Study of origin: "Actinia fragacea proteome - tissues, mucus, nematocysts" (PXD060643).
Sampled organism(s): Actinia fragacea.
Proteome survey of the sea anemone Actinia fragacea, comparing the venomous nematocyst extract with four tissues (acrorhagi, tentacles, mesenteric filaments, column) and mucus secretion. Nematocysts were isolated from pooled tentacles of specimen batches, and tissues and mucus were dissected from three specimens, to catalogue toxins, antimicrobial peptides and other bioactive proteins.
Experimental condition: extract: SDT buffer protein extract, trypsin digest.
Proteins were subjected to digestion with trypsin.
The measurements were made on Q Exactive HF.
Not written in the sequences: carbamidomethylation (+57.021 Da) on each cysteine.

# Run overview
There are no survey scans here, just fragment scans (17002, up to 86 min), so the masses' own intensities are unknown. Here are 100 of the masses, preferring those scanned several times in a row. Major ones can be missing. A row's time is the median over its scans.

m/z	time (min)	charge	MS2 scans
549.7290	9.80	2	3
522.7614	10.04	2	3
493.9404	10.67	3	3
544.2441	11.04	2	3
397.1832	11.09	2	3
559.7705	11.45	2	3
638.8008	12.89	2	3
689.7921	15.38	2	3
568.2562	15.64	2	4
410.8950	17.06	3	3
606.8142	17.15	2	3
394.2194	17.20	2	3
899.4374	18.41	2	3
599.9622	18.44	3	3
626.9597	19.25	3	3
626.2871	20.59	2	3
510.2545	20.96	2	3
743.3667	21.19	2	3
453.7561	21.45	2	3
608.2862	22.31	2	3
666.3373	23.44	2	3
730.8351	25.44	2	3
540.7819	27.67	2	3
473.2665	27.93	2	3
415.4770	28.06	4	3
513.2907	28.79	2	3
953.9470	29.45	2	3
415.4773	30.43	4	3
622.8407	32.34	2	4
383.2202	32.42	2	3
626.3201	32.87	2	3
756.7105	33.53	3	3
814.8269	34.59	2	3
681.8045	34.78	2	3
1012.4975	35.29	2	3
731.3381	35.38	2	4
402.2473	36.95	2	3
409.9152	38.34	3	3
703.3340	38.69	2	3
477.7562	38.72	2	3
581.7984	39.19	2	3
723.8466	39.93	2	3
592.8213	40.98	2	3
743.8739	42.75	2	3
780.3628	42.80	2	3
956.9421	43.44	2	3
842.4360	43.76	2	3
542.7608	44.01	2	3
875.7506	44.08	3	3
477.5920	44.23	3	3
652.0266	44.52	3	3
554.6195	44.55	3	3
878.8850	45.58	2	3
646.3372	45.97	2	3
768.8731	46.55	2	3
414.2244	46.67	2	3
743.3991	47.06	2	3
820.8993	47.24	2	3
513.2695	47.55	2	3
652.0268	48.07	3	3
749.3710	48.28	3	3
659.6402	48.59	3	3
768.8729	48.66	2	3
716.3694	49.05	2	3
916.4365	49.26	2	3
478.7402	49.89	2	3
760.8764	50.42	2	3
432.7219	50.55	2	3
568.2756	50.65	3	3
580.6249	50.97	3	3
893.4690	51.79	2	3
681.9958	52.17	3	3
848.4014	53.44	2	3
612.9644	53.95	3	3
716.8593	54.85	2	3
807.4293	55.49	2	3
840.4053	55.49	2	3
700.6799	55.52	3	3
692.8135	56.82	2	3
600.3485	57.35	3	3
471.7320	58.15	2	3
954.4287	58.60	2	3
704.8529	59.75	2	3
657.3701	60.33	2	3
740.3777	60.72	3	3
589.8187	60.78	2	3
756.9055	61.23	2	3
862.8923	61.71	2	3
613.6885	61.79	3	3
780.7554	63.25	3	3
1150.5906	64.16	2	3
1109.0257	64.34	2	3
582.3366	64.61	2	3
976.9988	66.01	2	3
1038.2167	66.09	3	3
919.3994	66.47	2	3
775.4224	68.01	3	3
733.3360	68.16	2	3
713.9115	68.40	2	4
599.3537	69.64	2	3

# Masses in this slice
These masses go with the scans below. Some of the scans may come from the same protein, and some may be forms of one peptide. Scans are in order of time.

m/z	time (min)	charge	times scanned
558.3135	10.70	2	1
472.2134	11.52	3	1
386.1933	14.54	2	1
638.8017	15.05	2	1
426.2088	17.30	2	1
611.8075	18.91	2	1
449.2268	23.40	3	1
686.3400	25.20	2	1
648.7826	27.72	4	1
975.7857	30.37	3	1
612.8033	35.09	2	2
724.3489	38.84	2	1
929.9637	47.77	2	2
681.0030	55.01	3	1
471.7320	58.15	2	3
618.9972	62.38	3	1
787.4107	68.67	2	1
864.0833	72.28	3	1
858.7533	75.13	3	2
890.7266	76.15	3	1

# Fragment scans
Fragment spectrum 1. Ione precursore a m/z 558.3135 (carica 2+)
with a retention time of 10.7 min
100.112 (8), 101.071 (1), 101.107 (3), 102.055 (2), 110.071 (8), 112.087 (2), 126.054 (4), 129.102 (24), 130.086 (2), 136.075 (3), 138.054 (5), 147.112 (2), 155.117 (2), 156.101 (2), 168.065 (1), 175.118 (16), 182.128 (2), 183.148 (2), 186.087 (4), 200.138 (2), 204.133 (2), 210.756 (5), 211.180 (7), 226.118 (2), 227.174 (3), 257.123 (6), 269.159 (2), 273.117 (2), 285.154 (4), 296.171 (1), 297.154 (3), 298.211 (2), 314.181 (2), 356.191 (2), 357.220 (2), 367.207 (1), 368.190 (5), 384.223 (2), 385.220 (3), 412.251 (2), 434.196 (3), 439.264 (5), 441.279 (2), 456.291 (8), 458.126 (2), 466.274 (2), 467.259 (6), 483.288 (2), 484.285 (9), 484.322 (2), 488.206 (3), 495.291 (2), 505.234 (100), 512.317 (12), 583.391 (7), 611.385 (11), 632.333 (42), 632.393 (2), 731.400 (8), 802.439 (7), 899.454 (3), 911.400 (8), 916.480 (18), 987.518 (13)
Best hit: unassigned

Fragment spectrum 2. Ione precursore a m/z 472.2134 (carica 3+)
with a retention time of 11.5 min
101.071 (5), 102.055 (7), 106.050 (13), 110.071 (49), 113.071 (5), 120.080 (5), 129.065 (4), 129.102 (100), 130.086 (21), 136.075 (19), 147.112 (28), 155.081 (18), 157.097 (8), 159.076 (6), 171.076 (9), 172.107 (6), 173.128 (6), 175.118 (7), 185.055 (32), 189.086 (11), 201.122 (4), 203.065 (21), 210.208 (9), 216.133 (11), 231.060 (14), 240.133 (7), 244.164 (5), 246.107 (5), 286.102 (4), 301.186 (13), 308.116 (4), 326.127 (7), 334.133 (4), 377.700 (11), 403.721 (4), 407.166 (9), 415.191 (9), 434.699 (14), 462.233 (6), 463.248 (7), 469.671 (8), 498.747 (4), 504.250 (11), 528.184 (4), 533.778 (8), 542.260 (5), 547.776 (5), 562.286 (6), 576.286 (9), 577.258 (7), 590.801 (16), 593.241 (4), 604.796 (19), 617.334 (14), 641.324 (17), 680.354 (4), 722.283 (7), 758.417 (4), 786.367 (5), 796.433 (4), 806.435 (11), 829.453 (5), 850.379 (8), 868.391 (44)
Best hit: DDTSKPGHDWEK 99%
Protein: Clathrin light chain (LOC116291956, A0A6P8HQW3, Actinia tenebrosa)
Fragment assignments:
  102.055 imm(E)
  110.071 imm(H)
  129.102 y1-H2O+
  130.086 y1-NH3+
  147.112 y1+
  203.065 a2+
  231.060 b2+
  407.166 internal PGHD
  434.699 y7++
  462.233 y3+
  498.747 y8++
  542.260 y9++
  577.258 y4+
  593.241 internal PGHDW
  722.283 internal PGHDWE
  850.379 y7-H2O+
  868.391 y7+

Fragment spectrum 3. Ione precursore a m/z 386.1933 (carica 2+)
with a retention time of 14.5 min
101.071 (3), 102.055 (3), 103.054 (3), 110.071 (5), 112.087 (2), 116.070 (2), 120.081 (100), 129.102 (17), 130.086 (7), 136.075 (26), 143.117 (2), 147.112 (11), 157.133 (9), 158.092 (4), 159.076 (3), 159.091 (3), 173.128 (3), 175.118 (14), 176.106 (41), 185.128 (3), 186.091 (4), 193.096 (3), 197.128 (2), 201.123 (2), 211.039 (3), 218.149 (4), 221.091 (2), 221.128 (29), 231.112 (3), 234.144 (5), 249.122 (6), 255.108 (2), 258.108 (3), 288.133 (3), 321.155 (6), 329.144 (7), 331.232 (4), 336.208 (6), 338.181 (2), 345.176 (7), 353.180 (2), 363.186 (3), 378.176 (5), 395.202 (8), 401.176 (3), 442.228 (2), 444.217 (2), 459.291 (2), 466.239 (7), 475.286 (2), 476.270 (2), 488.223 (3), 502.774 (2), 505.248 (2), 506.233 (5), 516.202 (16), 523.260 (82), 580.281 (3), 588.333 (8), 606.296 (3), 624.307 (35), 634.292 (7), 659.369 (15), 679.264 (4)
Best hit: FTGAGYR 99%
Protein: NSFL1 cofactor p47-like (LOC116308623, A0A6P8JB93, Actinia tenebrosa)
Fragment assignments:
  112.087 imm(R-NH3)
  120.081 imm(F)
  136.075 imm(Y)
  158.092 y1-NH3+
  159.076 internal TG
  175.118 y1+
  193.096 internal GY-CO
  221.091 internal GY
  221.128 a2+
  231.112 b2-H2O+
  249.122 b2+
  288.133 b3-H2O+
  321.155 y2-NH3+
  338.181 y2+
  378.176 y3-NH3+
  395.202 y3+
  466.239 y4+
  506.233 y5-NH3+
  523.260 y5+
  606.296 y6-H2O+
  624.307 y6+

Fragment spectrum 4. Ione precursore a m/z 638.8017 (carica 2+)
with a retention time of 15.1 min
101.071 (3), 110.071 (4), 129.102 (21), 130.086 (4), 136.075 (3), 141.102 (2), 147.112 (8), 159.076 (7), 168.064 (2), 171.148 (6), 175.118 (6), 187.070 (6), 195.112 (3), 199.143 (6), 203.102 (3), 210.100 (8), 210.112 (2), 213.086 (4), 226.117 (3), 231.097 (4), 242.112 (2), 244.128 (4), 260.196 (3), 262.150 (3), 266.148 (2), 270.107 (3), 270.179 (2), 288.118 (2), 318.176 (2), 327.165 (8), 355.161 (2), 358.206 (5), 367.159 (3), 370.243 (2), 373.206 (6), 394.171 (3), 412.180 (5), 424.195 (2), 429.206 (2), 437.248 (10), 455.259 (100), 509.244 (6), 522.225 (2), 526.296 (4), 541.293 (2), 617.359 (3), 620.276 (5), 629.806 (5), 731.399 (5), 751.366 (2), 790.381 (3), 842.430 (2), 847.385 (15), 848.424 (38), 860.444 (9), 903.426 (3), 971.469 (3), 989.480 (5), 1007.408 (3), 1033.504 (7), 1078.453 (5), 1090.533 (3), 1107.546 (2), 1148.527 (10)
Best hit: DATEENTQQLK 99%
Protein: COP1-interactive protein 1-like isoform X1 (LOC116296277, A0A6P8HXP3, Actinia tenebrosa)
Fragment assignments:
  101.071 imm(Q)
  129.102 y1-H2O+
  130.086 y1-NH3+
  147.112 y1+
  159.076 a2+
  187.070 b2+
  260.196 y2+
  270.107 b3-H2O+
  288.118 b3+
  370.243 y3-H2O+
  617.359 y5+
  731.399 y6+
  842.430 y7-H2O+
  860.444 y7+
  971.469 y8-H2O+
  989.480 y8+
  1090.533 y9+

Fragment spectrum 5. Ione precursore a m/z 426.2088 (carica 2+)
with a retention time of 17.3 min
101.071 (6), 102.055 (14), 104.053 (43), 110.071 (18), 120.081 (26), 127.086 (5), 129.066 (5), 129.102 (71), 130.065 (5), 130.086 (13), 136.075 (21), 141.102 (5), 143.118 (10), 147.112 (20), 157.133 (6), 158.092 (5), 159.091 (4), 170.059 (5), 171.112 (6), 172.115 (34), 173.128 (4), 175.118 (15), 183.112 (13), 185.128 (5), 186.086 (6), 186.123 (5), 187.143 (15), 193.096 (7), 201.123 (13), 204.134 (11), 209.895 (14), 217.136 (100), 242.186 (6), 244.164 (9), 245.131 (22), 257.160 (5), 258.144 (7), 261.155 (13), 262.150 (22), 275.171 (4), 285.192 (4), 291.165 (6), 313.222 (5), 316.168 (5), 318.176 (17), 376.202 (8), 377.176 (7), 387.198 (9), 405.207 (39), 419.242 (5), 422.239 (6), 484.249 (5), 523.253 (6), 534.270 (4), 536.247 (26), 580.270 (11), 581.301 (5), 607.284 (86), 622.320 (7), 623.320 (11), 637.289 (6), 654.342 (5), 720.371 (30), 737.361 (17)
Best hit: MLAMSGGGK 99%
Protein: Calmodulin-like (LOC116305663, A0A6P8IVY9, Actinia tenebrosa)
Fragment assignments:
  104.053 imm(M)
  129.102 y1-H2O+
  130.086 y1-NH3+
  147.112 y1+
  157.133 internal LA-CO
  185.128 internal LA
  186.123 y2-H2O+
  204.134 y2+
  217.136 a2+
  245.131 b2+
  261.155 y3+
  316.168 b3+
  318.176 y4+
  387.198 y5-H2O+
  405.207 y5+
  536.247 y6+
  607.284 y7+
  720.371 y8+

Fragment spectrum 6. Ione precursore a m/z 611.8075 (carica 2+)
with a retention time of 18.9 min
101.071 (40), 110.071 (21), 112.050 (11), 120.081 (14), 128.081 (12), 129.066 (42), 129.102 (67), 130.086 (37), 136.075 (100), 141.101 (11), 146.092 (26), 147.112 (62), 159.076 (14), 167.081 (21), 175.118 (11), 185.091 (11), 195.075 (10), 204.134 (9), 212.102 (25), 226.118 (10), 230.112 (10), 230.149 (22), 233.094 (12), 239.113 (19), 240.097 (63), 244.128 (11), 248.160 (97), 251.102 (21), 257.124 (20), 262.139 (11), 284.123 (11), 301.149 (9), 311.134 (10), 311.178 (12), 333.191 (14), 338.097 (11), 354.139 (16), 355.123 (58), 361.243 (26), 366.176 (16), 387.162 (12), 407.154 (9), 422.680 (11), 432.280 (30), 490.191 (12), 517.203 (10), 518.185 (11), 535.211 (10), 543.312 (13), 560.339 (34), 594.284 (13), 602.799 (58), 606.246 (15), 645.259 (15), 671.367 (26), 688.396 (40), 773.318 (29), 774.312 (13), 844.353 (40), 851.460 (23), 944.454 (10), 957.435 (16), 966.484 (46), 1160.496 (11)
Best hit: QQDYQQAITK 99%
Protein: Prefoldin subunit 6-like (LOC116308233, A0A6P8J478, Actinia tenebrosa)
Fragment assignments:
  101.071 a1+
  129.102 y1-H2O+
  130.086 y1-NH3+
  136.075 imm(Y)
  147.112 y1+
  230.149 y2-H2O+
  239.113 b2-H2O+
  240.097 b2-NH3+
  248.160 y2+
  257.124 b2+
  354.139 b3-H2O+
  355.123 b3-NH3+
  361.243 y3+
  407.154 internal QDY
  432.280 y4+
  517.203 b4-H2O+
  518.185 b4-NH3+
  535.211 b4+
  543.312 y5-NH3+
  560.339 y5+
  602.799 precursor-H2O++
  645.259 b5-H2O+
  671.367 y6-NH3+
  688.396 y6+
  773.318 b6-H2O+
  844.353 b7-H2O+
  851.460 y7+
  957.435 b8-H2O+
  966.484 y8+

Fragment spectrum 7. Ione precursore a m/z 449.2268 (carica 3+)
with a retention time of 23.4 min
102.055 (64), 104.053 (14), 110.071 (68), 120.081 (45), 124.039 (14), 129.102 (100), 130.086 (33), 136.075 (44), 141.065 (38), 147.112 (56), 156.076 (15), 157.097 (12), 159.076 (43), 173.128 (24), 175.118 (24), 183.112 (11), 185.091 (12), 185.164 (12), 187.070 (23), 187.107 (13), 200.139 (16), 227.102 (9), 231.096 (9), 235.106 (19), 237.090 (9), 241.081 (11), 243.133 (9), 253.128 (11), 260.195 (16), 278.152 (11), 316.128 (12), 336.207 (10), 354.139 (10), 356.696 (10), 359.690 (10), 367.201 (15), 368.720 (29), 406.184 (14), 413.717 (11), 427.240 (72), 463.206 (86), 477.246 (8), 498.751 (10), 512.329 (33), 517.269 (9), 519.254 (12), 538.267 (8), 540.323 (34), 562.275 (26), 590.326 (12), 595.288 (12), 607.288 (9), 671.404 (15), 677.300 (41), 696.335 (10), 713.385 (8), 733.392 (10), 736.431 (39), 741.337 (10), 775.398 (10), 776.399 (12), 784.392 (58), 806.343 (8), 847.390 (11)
Best hit: RGVNIEDVGACR 99%
Protein: Uncharacterized protein LOC116288555 isoform X2 (LOC116288555, A0A6P8HF24, Actinia tenebrosa)
Fragment assignments:
  102.055 imm(E)
  175.118 y1+
  406.184 y3+
  427.240 b4+
  463.206 y4+
  512.329 a5+
  540.323 b5+
  562.275 y5+
  595.288 y11++
  677.300 y6+
  784.392 b7+
  806.343 y7+

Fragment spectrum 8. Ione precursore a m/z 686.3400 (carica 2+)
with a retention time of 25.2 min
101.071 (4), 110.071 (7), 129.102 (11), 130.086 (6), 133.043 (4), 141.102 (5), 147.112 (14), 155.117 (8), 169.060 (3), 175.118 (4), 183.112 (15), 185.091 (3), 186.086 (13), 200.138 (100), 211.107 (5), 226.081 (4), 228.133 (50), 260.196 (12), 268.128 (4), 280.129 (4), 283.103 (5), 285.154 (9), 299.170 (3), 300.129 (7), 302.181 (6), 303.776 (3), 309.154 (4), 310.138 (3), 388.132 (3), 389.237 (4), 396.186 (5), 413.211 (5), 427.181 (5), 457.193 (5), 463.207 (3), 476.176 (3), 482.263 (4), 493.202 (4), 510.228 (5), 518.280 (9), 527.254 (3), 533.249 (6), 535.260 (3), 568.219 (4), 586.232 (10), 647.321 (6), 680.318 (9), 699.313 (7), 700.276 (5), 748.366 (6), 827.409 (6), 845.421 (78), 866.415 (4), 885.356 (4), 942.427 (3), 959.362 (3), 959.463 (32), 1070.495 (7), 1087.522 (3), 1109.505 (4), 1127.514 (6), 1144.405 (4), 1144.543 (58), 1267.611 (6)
Best hit: NLGQNPTEEEIK 99%
Protein: Calmodulin-like (LOC116305663, A0A6P8IVY9, Actinia tenebrosa)
Fragment assignments:
  101.071 imm(Q)
  129.102 y1-H2O+
  130.086 y1-NH3+
  147.112 y1+
  186.086 internal GQ
  200.138 a2+
  211.107 b2-NH3+
  228.133 b2+
  260.196 y2+
  268.128 b3-NH3+
  285.154 b3+
  299.170 internal LGQ
  300.129 internal GQN
  388.132 internal EEE
  389.237 y3+
  396.186 b4-NH3+
  413.211 b4+
  457.193 internal PTEE
  510.228 b5-NH3+
  518.280 y4+
  527.254 b5+
  535.260 y9-H2O++
  586.232 internal PTEEE
  647.321 y5+
  699.313 internal PTEEEI
  748.366 y6+
  827.409 y7-H2O+
  845.421 y7+
  959.463 y8+
  1070.495 y9-NH3+
  1087.522 y9+
  1127.514 y10-NH3+
  1144.543 y10+

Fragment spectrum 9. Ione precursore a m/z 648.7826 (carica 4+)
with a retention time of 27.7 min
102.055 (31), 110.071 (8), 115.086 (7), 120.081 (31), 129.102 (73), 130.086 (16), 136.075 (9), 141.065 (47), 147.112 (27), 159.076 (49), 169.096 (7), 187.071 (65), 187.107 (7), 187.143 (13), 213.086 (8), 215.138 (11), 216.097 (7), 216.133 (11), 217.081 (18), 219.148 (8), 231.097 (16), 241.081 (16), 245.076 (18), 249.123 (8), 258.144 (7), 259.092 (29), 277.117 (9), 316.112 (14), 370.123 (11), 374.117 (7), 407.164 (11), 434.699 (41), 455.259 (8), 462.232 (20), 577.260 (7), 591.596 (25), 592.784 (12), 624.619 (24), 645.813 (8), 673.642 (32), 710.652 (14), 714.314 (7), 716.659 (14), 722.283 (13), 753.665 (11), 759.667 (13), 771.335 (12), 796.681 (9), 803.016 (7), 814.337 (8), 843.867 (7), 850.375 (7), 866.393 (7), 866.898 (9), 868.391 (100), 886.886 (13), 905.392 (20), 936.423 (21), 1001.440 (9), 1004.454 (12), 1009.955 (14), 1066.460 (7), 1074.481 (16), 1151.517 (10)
Compared with scan 2, this peptide measures about 1177.48 Da heavier. The peaks in common include scan 2's y1+, y3+, y4+, y7+ and y7++.
Best hit: ADEEEFVSDRDDTSKPGHDWEK 99%
Protein: Clathrin light chain (LOC116291956, A0A6P8HQW3, Actinia tenebrosa)
Fragment assignments:
  102.055 imm(E)
  110.071 imm(H)
  120.081 imm(F)
  129.102 y1-H2O+
  130.086 y1-NH3+
  147.112 y1+
  159.076 a2+
  169.096 internal VS-H2O
  187.071 b2+
  187.107 internal VS
  216.133 internal SK
  217.081 internal DT
  231.097 internal EE-CO
  241.081 internal EE-H2O
  245.076 internal DE
  249.123 internal EF-CO
  258.144 y2-H2O+
  259.092 internal EE
  277.117 internal EF
  316.112 b3+
  374.117 internal DEE
  407.164 internal PGHD
  434.699 y7++
  462.232 y3+
  577.260 y4+
  591.596 y15+++
  592.784 y10++
  624.619 y16+++
  673.642 y17+++
  714.314 y5+
  716.659 y18+++
  722.283 internal PGHDWE
  759.667 y19+++
  771.335 y6+
  850.375 y7-H2O+
  868.391 y7+
  886.886 y15++
  936.423 y16++
  1001.440 y17-NH3++
  1009.955 y17++
  1074.481 y18++

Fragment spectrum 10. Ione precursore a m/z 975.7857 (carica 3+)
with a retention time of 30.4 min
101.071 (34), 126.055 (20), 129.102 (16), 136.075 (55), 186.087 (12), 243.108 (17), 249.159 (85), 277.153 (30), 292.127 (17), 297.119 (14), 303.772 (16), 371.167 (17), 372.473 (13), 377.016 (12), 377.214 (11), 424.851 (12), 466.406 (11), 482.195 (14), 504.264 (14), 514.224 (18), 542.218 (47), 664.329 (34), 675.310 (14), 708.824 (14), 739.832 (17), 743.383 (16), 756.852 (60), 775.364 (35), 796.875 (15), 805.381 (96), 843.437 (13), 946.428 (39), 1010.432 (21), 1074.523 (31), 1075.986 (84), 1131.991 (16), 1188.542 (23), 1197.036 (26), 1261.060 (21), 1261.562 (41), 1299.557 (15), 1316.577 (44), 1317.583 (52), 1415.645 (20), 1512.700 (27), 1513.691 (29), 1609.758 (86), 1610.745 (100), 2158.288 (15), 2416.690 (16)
Best hit: LYQGAGGQP[+15.9949]GGEGGAPPPEDKPTEDKDEL 35%
Protein: Endoplasmic reticulum chaperone BIP (LOC116298213, A0A6P8IAZ2, Actinia tenebrosa), if the peptide is right
Fragment assignments:
  101.071 imm(Q)
  136.075 imm(Y)
  186.087 internal QG
  243.108 internal GGQ
  249.159 a2+
  277.153 b2+
  292.127 internal YQ
  377.214 a3+
  504.264 y4+
  664.329 internal PPPEDK
  756.852 y13++
  775.364 b8+
  796.875 y14-NH3++
  805.381 y14++
  946.428 y8+
  1074.523 y9+
  1075.986 y21++
  1197.036 y24++
  1261.060 y26++
  1261.562 y26++ iso1
  1299.557 b15-NH3+
  1316.577 b15+
  1317.583 b15+ iso1
  1415.645 y12+
  1512.700 y13+
  1513.691 y13+ iso1
  1609.758 y14+

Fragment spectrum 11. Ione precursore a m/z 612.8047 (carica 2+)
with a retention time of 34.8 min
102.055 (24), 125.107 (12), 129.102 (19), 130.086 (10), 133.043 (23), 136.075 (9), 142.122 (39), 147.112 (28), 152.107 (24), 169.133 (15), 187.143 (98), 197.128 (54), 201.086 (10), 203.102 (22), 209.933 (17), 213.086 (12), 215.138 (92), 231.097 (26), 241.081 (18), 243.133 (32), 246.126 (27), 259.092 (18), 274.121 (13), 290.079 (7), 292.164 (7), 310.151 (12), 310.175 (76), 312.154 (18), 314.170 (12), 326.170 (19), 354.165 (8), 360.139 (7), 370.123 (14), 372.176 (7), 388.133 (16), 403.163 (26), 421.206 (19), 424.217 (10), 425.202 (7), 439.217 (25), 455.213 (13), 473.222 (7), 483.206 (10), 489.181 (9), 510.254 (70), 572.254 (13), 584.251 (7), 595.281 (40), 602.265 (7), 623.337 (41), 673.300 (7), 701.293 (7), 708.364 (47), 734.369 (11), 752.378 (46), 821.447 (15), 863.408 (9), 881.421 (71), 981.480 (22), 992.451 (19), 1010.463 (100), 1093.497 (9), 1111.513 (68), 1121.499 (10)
Best hit: LTEEEIAEYK 99%
Protein: Calmodulin-like (LOC116305663, A0A6P8IVY9, Actinia tenebrosa)
Fragment assignments:
  102.055 imm(E)
  129.102 y1-H2O+
  130.086 y1-NH3+
  136.075 imm(Y)
  147.112 y1+
  187.143 a2+
  197.128 b2-H2O+
  201.086 internal AE
  203.102 internal TE-CO
  213.086 internal TE-H2O
  215.138 b2+
  231.097 internal TE
  241.081 internal EE-H2O
  243.133 internal EI
  259.092 internal EE
  292.164 y2-H2O+
  310.175 y2+
  314.170 internal EIA
  326.170 b3-H2O+
  354.165 internal EEI-H2O
  360.139 internal TEE
  370.123 internal EEE-H2O
  372.176 internal EEI
  388.133 internal EEE
  421.206 y3-H2O+
  439.217 y3+
  455.213 b4-H2O+
  473.222 b4+
  489.181 internal TEEE
  510.254 y4+
  584.251 b5-H2O+
  602.265 b5+
  623.337 y5+
  734.369 y6-H2O+
  752.378 y6+
  863.408 y7-H2O+
  881.421 y7+
  992.451 y8-H2O+
  1010.463 y8+
  1093.497 y9-H2O+
  1111.513 y9+

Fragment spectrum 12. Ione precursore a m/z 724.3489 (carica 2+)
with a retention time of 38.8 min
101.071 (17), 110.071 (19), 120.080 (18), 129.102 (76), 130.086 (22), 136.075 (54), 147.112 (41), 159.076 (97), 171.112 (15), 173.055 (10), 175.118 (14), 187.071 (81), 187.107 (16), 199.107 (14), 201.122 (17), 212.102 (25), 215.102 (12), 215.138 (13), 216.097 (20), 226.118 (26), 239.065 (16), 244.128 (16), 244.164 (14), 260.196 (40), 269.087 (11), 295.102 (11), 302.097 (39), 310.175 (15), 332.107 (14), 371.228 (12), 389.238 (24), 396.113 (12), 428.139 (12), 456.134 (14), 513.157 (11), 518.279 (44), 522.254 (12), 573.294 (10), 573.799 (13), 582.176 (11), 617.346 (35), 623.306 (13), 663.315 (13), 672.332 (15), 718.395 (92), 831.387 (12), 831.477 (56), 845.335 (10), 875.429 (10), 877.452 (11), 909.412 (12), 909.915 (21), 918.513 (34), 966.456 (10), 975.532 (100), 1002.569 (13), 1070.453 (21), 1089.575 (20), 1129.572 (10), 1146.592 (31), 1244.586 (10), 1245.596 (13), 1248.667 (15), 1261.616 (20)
Best hit: DADGNGSITVEELK 99%
Protein: Calmodulin-like (LOC116305663, A0A6P8IVY9, Actinia tenebrosa)
Fragment assignments:
  129.102 y1-H2O+
  130.086 y1-NH3+
  147.112 y1+
  159.076 a2+
  173.055 internal DG
  187.071 b2+
  201.122 internal SI
  215.138 internal IT
  260.196 y2+
  302.097 b3+
  371.228 y3-H2O+
  389.238 y3+
  456.134 b5-NH3+
  513.157 b6-NH3+
  518.279 y4+
  573.799 y11++
  617.346 y5+
  718.395 y6+
  831.477 y7+
  918.513 y8+
  975.532 y9+
  1089.575 y10+
  1129.572 y11-NH3+
  1146.592 y11+
  1244.586 y12-NH3+
  1245.596 y12-NH3+ iso1
  1261.616 y12+

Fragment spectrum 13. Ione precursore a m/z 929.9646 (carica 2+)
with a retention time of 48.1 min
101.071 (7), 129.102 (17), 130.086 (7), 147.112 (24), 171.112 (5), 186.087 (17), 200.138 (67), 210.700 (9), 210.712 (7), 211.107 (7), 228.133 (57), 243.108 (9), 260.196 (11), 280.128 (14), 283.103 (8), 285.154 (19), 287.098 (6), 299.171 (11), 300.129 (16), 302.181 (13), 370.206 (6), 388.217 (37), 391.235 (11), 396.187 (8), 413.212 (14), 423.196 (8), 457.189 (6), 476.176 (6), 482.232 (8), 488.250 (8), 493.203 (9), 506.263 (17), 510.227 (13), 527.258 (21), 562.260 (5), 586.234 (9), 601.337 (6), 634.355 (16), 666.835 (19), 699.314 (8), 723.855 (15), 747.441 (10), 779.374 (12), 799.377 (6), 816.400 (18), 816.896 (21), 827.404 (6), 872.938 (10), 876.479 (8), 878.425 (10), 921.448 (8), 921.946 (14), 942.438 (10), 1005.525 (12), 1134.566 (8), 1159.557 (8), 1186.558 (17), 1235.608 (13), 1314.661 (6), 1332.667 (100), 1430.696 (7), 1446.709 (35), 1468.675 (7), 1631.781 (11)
Compared with scan 8, the neutral mass is about 487.25 Da heavier. The peaks in common include that scan's b2+, b3+, b4+, b5+, y1+ and y2+. Shifted by that mass: that scan's y3+ to 876.479 (y7+ here), y4+ to 1005.525 (y8+ here), y5+ to 1134.566 (y9+ here), y6+ to 1235.608 (y10+ here), y7+ to 1332.667 (y11+ here).
Best hit: NLGQNPTEEEIKDMIK 99%
Protein: Calmodulin-like (LOC116305663, A0A6P8IVY9, Actinia tenebrosa)
Fragment assignments:
  101.071 imm(Q)
  129.102 y1-H2O+
  130.086 y1-NH3+
  147.112 y1+
  171.112 internal LG
  186.087 internal GQ
  200.138 a2+
  211.107 b2-NH3+
  228.133 b2+
  243.108 internal QN
  260.196 y2+
  285.154 b3+
  299.171 internal LGQ
  300.129 internal GQN
  391.235 y3+
  396.187 b4-NH3+
  413.212 b4+
  457.189 internal PTEE
  488.250 y4-H2O+
  506.263 y4+
  510.227 b5-NH3+
  527.258 b5+
  586.234 internal PTEEE
  634.355 y5+
  666.835 y11++
  699.314 internal PTEEEI
  723.855 y12++
  747.441 y6+
  779.374 y13-NH3++
  816.400 y14++
  816.896 y14++ iso1
  872.938 y15++
  876.479 y7+
  921.448 precursor-NH3++
  921.946 precursor-NH3++ iso1
  1005.525 y8+
  1134.566 y9+
  1235.608 y10+
  1314.661 y11-H2O+
  1332.667 y11+
  1446.709 y12+
  1468.675 b13+
  1631.781 y14+

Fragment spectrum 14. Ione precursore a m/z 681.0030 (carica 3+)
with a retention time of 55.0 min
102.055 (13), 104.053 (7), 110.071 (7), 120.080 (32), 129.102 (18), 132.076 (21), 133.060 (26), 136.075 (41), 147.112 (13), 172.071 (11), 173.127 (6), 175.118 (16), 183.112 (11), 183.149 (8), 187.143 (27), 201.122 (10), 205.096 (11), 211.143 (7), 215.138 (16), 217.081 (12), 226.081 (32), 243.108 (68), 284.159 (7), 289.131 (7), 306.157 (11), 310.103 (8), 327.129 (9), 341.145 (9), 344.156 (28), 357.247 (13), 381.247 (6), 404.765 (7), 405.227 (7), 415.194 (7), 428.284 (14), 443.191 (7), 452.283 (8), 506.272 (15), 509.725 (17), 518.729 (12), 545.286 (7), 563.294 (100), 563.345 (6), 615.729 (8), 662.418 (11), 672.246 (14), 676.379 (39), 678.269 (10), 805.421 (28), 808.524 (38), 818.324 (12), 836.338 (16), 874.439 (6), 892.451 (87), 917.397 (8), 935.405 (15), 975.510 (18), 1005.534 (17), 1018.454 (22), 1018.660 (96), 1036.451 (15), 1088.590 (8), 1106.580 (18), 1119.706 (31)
Best hit: FDKDGDGTVTISELGTVMR 99%
Protein: Calmodulin-like (LOC116305663, A0A6P8IVY9, Actinia tenebrosa)
Fragment assignments:
  102.055 imm(E)
  104.053 imm(M)
  120.080 imm(F)
  173.127 internal TV-CO
  175.118 y1+
  183.112 internal TV-H2O
  187.143 internal TI-CO
  201.122 internal TV
  215.138 internal TI
  217.081 internal SE
  289.131 y2-NH3+
  306.157 y2+
  405.227 y3+
  506.272 y4+
  509.725 b10-H2O++
  518.729 b10++
  545.286 y5-H2O+
  563.294 y5+
  676.379 y6+
  678.269 b6+
  805.421 y7+
  818.324 b8-H2O+
  836.338 b8+
  874.439 y8-H2O+
  892.451 y8+
  917.397 b9-H2O+
  935.405 b9+
  1005.534 y9+
  1036.451 b10+
  1106.580 y10+

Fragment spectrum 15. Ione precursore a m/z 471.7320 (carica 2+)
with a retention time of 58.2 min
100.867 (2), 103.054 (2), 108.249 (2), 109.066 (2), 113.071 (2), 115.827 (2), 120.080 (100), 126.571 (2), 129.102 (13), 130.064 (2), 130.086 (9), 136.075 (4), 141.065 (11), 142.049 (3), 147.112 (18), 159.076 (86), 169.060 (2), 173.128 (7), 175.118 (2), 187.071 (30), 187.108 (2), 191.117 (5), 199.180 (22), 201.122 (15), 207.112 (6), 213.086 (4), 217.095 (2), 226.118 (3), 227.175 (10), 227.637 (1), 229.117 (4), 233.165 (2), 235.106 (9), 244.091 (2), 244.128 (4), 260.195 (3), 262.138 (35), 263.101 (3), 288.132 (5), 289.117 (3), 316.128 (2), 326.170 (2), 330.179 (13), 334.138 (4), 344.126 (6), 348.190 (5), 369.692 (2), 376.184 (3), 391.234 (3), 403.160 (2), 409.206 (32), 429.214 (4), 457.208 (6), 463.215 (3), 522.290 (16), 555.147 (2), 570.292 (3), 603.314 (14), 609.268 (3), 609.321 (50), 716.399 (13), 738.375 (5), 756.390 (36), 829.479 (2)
Best hit: DAFSLFDK 99%
Protein: Calmodulin-like (LOC116305663, A0A6P8IVY9, Actinia tenebrosa)
Fragment assignments:
  120.080 imm(F)
  129.102 y1-H2O+
  130.086 y1-NH3+
  147.112 y1+
  159.076 a2+
  169.060 b2-H2O+
  173.128 internal SL-CO
  187.071 b2+
  201.122 internal SL
  207.112 internal FS-CO
  217.095 internal FS-H2O
  235.106 internal FS
  244.128 y2-H2O+
  262.138 y2+
  263.101 internal FD
  316.128 b3-H2O+
  330.179 internal FSL-H2O
  334.138 b3+
  348.190 internal FSL
  369.692 y6-H2O++
  376.184 internal LFD
  403.160 b4-H2O+
  409.206 y3+
  463.215 precursor-NH3++
  522.290 y4+
  609.321 y5+
  738.375 y6-H2O+
  756.390 y6+

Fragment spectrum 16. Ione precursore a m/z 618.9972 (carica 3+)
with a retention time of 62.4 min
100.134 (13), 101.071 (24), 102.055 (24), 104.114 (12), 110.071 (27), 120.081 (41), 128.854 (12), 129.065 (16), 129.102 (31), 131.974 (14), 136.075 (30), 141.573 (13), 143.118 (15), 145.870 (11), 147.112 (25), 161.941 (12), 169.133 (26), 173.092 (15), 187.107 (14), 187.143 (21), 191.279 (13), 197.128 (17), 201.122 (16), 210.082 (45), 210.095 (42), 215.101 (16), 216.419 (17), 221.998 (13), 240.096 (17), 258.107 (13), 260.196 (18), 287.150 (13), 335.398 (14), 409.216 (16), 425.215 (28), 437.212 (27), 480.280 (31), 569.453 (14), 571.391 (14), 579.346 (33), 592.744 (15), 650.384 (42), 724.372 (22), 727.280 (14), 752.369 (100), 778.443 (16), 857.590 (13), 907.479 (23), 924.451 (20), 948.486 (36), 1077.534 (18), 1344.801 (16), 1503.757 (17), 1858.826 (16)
Best hit: ADIHPFAPVEQAVGYLK 99%
Protein: Glycine cleavage system P protein (LOC116297113, A0A6P8I0T1, Actinia tenebrosa)
Fragment assignments:
  101.071 imm(Q)
  102.055 imm(E)
  110.071 imm(H)
  120.081 imm(F)
  129.102 y1-H2O+
  136.075 imm(Y)
  147.112 y1+
  169.133 internal PV-CO
  197.128 internal PV
  240.096 internal EQ-H2O
  258.107 internal EQ
  260.196 y2+
  409.216 a4+
  425.215 b8++
  437.212 b4+
  480.280 y4+
  579.346 y5+
  650.384 y6+
  724.372 a7+
  752.369 b7+
  778.443 y7+
  907.479 y8+
  948.486 b9+
  1077.534 b10+

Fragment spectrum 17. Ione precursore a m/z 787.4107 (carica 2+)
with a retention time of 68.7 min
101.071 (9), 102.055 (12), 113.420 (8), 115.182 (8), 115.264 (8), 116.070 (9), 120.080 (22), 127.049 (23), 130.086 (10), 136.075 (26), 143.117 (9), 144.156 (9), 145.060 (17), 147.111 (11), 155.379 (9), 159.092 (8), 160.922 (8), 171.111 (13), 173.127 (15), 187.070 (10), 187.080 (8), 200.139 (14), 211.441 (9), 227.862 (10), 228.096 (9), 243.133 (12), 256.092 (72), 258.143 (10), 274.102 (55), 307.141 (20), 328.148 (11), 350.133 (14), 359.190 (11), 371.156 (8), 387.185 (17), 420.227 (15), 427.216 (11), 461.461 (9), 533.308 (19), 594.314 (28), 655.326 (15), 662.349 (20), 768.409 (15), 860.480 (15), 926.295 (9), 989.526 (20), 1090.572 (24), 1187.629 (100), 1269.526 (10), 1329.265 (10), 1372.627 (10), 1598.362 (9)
Best hit: GSELPTEVVEILCK 99%
Protein: Calcium-transporting ATPase (LOC116299016, A0A6P8ICL2, Actinia tenebrosa)
Fragment assignments:
  102.055 imm(E)
  127.049 b2-H2O+
  130.086 y1-NH3+
  145.060 b2+
  147.111 y1+
  243.133 internal EL
  256.092 b3-H2O+
  274.102 b3+
  307.141 y2+
  328.148 internal PTE
  359.190 a4+
  387.185 b4+
  420.227 y3+
  427.216 internal SELP
  533.308 y4+
  594.314 y10++
  655.326 internal PTEVVE
  662.349 y5+
  860.480 y7+
  989.526 y8+
  1090.572 y9+
  1187.629 y10+

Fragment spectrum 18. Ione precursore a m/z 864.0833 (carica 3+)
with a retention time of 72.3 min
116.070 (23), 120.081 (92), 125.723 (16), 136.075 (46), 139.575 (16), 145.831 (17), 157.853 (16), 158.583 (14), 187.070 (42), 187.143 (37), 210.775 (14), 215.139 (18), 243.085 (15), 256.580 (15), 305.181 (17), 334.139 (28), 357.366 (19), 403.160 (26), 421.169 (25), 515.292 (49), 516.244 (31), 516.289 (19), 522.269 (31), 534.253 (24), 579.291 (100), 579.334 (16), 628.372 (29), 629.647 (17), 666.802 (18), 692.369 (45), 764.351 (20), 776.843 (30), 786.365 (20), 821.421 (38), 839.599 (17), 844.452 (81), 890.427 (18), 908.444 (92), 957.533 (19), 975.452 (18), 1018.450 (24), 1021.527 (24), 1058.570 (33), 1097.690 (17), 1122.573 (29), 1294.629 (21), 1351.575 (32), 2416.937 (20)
Best hit: DAFSLFDKDGDGTVTISELGTVM[+15.9949]R 90%
Protein: Calmodulin-like (LOC116305663, A0A6P8IVY9, Actinia tenebrosa)
Fragment assignments:
  120.081 imm(F)
  187.070 b2+
  187.143 internal TI-CO
  215.139 internal TI
  334.139 b3+
  403.160 b4-H2O+
  421.169 b4+
  515.292 y5-CH4SO+
  516.244 b5-H2O+
  522.269 y4+
  534.253 b5+
  579.291 y5+
  628.372 y6-CH4SO+
  692.369 y6+
  776.843 b15-NH3++
  821.421 y7+
  844.452 y8-CH4SO+
  890.427 y8-H2O+
  908.444 y8+
  957.533 y9-CH4SO+
  1021.527 y9+
  1122.573 y10+
  1351.575 b13-H2O+

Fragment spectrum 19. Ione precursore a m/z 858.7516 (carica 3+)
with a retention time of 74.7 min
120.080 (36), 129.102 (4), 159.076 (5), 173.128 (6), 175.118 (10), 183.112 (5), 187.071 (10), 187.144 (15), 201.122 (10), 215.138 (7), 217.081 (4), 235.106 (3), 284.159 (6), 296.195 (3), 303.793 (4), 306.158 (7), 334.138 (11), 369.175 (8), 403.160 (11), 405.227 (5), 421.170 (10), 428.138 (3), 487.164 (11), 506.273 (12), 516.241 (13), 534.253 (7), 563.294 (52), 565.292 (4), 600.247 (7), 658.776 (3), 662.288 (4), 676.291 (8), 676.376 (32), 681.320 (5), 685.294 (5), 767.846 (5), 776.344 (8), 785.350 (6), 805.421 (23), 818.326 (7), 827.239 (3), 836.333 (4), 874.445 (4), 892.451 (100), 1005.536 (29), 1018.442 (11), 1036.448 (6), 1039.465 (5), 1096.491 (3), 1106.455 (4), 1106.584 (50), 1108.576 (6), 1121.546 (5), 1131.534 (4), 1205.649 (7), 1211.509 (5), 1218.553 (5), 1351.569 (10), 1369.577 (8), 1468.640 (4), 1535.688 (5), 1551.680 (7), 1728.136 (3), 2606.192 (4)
Compared with scan 18, the neutral mass is about 16.00 Da lighter. Shared peaks include that scan's b2+, b3+, b4+ and b5+. Shifted by that mass: that scan's y4+ to 506.273, y5+ to 563.294, y6+ to 676.376, y7+ to 805.421, y8+ to 892.451.
Best hit: DAFSLFDKDGDGTVTISELGTVMR 99%
Protein: Calmodulin-like (LOC116305663, A0A6P8IVY9, Actinia tenebrosa)
Fragment assignments:
  120.080 imm(F)
  159.076 a2+
  173.128 internal SL-CO
  175.118 y1+
  183.112 internal SL-H2O
  187.071 b2+
  187.144 internal TI-CO
  201.122 internal SL
  215.138 internal TI
  217.081 internal SE
  235.106 internal FS
  306.158 y2+
  334.138 b3+
  403.160 b4-H2O+
  405.227 y3+
  421.170 b4+
  506.273 y4+
  516.241 b5-H2O+
  534.253 b5+
  563.294 y5+
  676.291 b13-H2O++
  676.376 y6+
  681.320 b6+
  685.294 b13++
  776.344 b15-H2O++
  785.350 b15++
  805.421 y7+
  874.445 y8-H2O+
  892.451 y8+
  1005.536 y9+
  1039.465 b9+
  1096.491 b10+
  1106.584 y10+
  1205.649 y11+
  1211.509 b11+
  1351.569 b13-H2O+
  1369.577 b13+
  1468.640 b14+
  1551.680 b15-H2O+

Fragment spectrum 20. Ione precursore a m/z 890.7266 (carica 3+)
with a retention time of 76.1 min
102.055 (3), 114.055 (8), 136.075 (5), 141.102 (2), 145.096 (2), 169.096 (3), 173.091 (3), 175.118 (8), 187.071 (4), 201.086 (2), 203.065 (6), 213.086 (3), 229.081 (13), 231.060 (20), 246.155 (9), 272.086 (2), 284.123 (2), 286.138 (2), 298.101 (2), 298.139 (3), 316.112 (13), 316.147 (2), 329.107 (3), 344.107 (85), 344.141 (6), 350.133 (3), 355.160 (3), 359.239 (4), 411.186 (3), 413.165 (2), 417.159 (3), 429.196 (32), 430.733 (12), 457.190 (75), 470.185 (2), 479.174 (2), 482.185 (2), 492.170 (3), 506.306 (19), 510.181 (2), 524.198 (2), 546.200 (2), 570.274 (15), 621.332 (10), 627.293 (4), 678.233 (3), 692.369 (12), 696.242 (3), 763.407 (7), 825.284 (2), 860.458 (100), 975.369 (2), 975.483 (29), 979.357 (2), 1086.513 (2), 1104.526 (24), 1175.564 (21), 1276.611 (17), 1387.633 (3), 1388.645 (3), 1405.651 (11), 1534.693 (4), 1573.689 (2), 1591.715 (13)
Best hit: [+42.0106]-ADDLLGDSSYGEETAEDPAADFLAR 99%
Protein: Clathrin light chain (LOC116291956, A0A6P8HQW3, Actinia tenebrosa)
Fragment assignments:
  102.055 imm(E)
  114.055 b1+
  136.075 imm(Y)
  141.102 internal PA-CO
  145.096 internal TA-CO
  169.096 internal PA
  173.091 internal TA
  175.118 y1+
  187.071 internal GE
  201.086 a2+
  203.065 internal DS
  213.086 internal DP
  229.081 b2+
  231.060 internal DD
  246.155 y2+
  284.123 internal DPA
  286.138 internal LGD
  316.112 a3+
  344.107 b3+
  344.141 internal DDL
  350.133 internal YGE
  355.160 internal DPAA
  359.239 y3+
  413.165 internal AEDP
  417.159 internal GEET
  429.196 a4+
  430.733 y8++
  457.190 b4+
  479.174 internal YGEE
  506.306 y4+
  570.274 b5+
  621.332 y5+
  627.293 b6+
  692.369 y6+
  763.407 y7+
  860.458 y8+
  975.483 y9+
  1086.513 y10-H2O+
  1104.526 y10+
  1175.564 y11+
  1276.611 y12+
  1387.633 y13-H2O+
  1388.645 y13-H2O+ iso1
  1405.651 y13+
  1534.693 y14+
  1591.715 y15+

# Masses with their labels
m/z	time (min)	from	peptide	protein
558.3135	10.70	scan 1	unlabelled	-
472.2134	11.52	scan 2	DDTSKPGHDWEK	Clathrin light chain (A0A6P8HQW3)
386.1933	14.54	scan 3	FTGAGYR	NSFL1 cofactor p47-like (A0A6P8JB93)
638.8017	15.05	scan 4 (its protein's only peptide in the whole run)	DATEENTQQLK	COP1-interactive protein 1-like isoform X1 (A0A6P8HXP3) (rests on one peptide)
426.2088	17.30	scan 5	MLAMSGGGK	Calmodulin-like (A0A6P8IVY9)
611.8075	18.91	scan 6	QQDYQQAITK	Prefoldin subunit 6-like (A0A6P8J478)
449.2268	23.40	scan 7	RGVNIEDVGACR	Uncharacterized protein LOC116288555 isoform X2 (A0A6P8HF24)
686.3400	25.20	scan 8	NLGQNPTEEEIK	Calmodulin-like (A0A6P8IVY9)
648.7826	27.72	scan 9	ADEEEFVSDRDDTSKPGHDWEK	Clathrin light chain (A0A6P8HQW3)
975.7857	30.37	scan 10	LYQGAGGQP[+15.9949]GGEGGAPPPEDKPTEDKDEL (only a guess)	Endoplasmic reticulum chaperone BIP (A0A6P8IAZ2), if the peptide is right
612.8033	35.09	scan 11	LTEEEIAEYK	Calmodulin-like (A0A6P8IVY9)
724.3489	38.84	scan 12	DADGNGSITVEELK	Calmodulin-like (A0A6P8IVY9)
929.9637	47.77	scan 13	NLGQNPTEEEIKDMIK	Calmodulin-like (A0A6P8IVY9)
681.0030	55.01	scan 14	FDKDGDGTVTISELGTVMR	Calmodulin-like (A0A6P8IVY9)
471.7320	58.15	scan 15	DAFSLFDK	Calmodulin-like (A0A6P8IVY9)
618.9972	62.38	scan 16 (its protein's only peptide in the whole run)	ADIHPFAPVEQAVGYLK	Glycine cleavage system P protein (A0A6P8I0T1) (rests on one peptide)
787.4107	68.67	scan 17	GSELPTEVVEILCK	Calcium-transporting ATPase (A0A6P8ICL2)
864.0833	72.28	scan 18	DAFSLFDKDGDGTVTISELGTVM[+15.9949]R	Calmodulin-like (A0A6P8IVY9)
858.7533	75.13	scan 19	DAFSLFDKDGDGTVTISELGTVMR	Calmodulin-like (A0A6P8IVY9)
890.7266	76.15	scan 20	[+42.0106]-ADDLLGDSSYGEETAEDPAADFLAR	Clathrin light chain (A0A6P8HQW3)

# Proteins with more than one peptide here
- Scans 2, 9 and 20: 3 peptides of Clathrin light chain (LOC116291956, A0A6P8HQW3, Actinia tenebrosa). These scans cover residues 2-26 and 144-165 of its 201 residues.
- Scans 5, 8, 11, 12, 13, 14, 15, 18 and 19: 8 peptides of Calmodulin-like (LOC116305663, A0A6P8IVY9, Actinia tenebrosa). These scans cover residues 5-54, 94-107 and 146-154 of its 154 residues.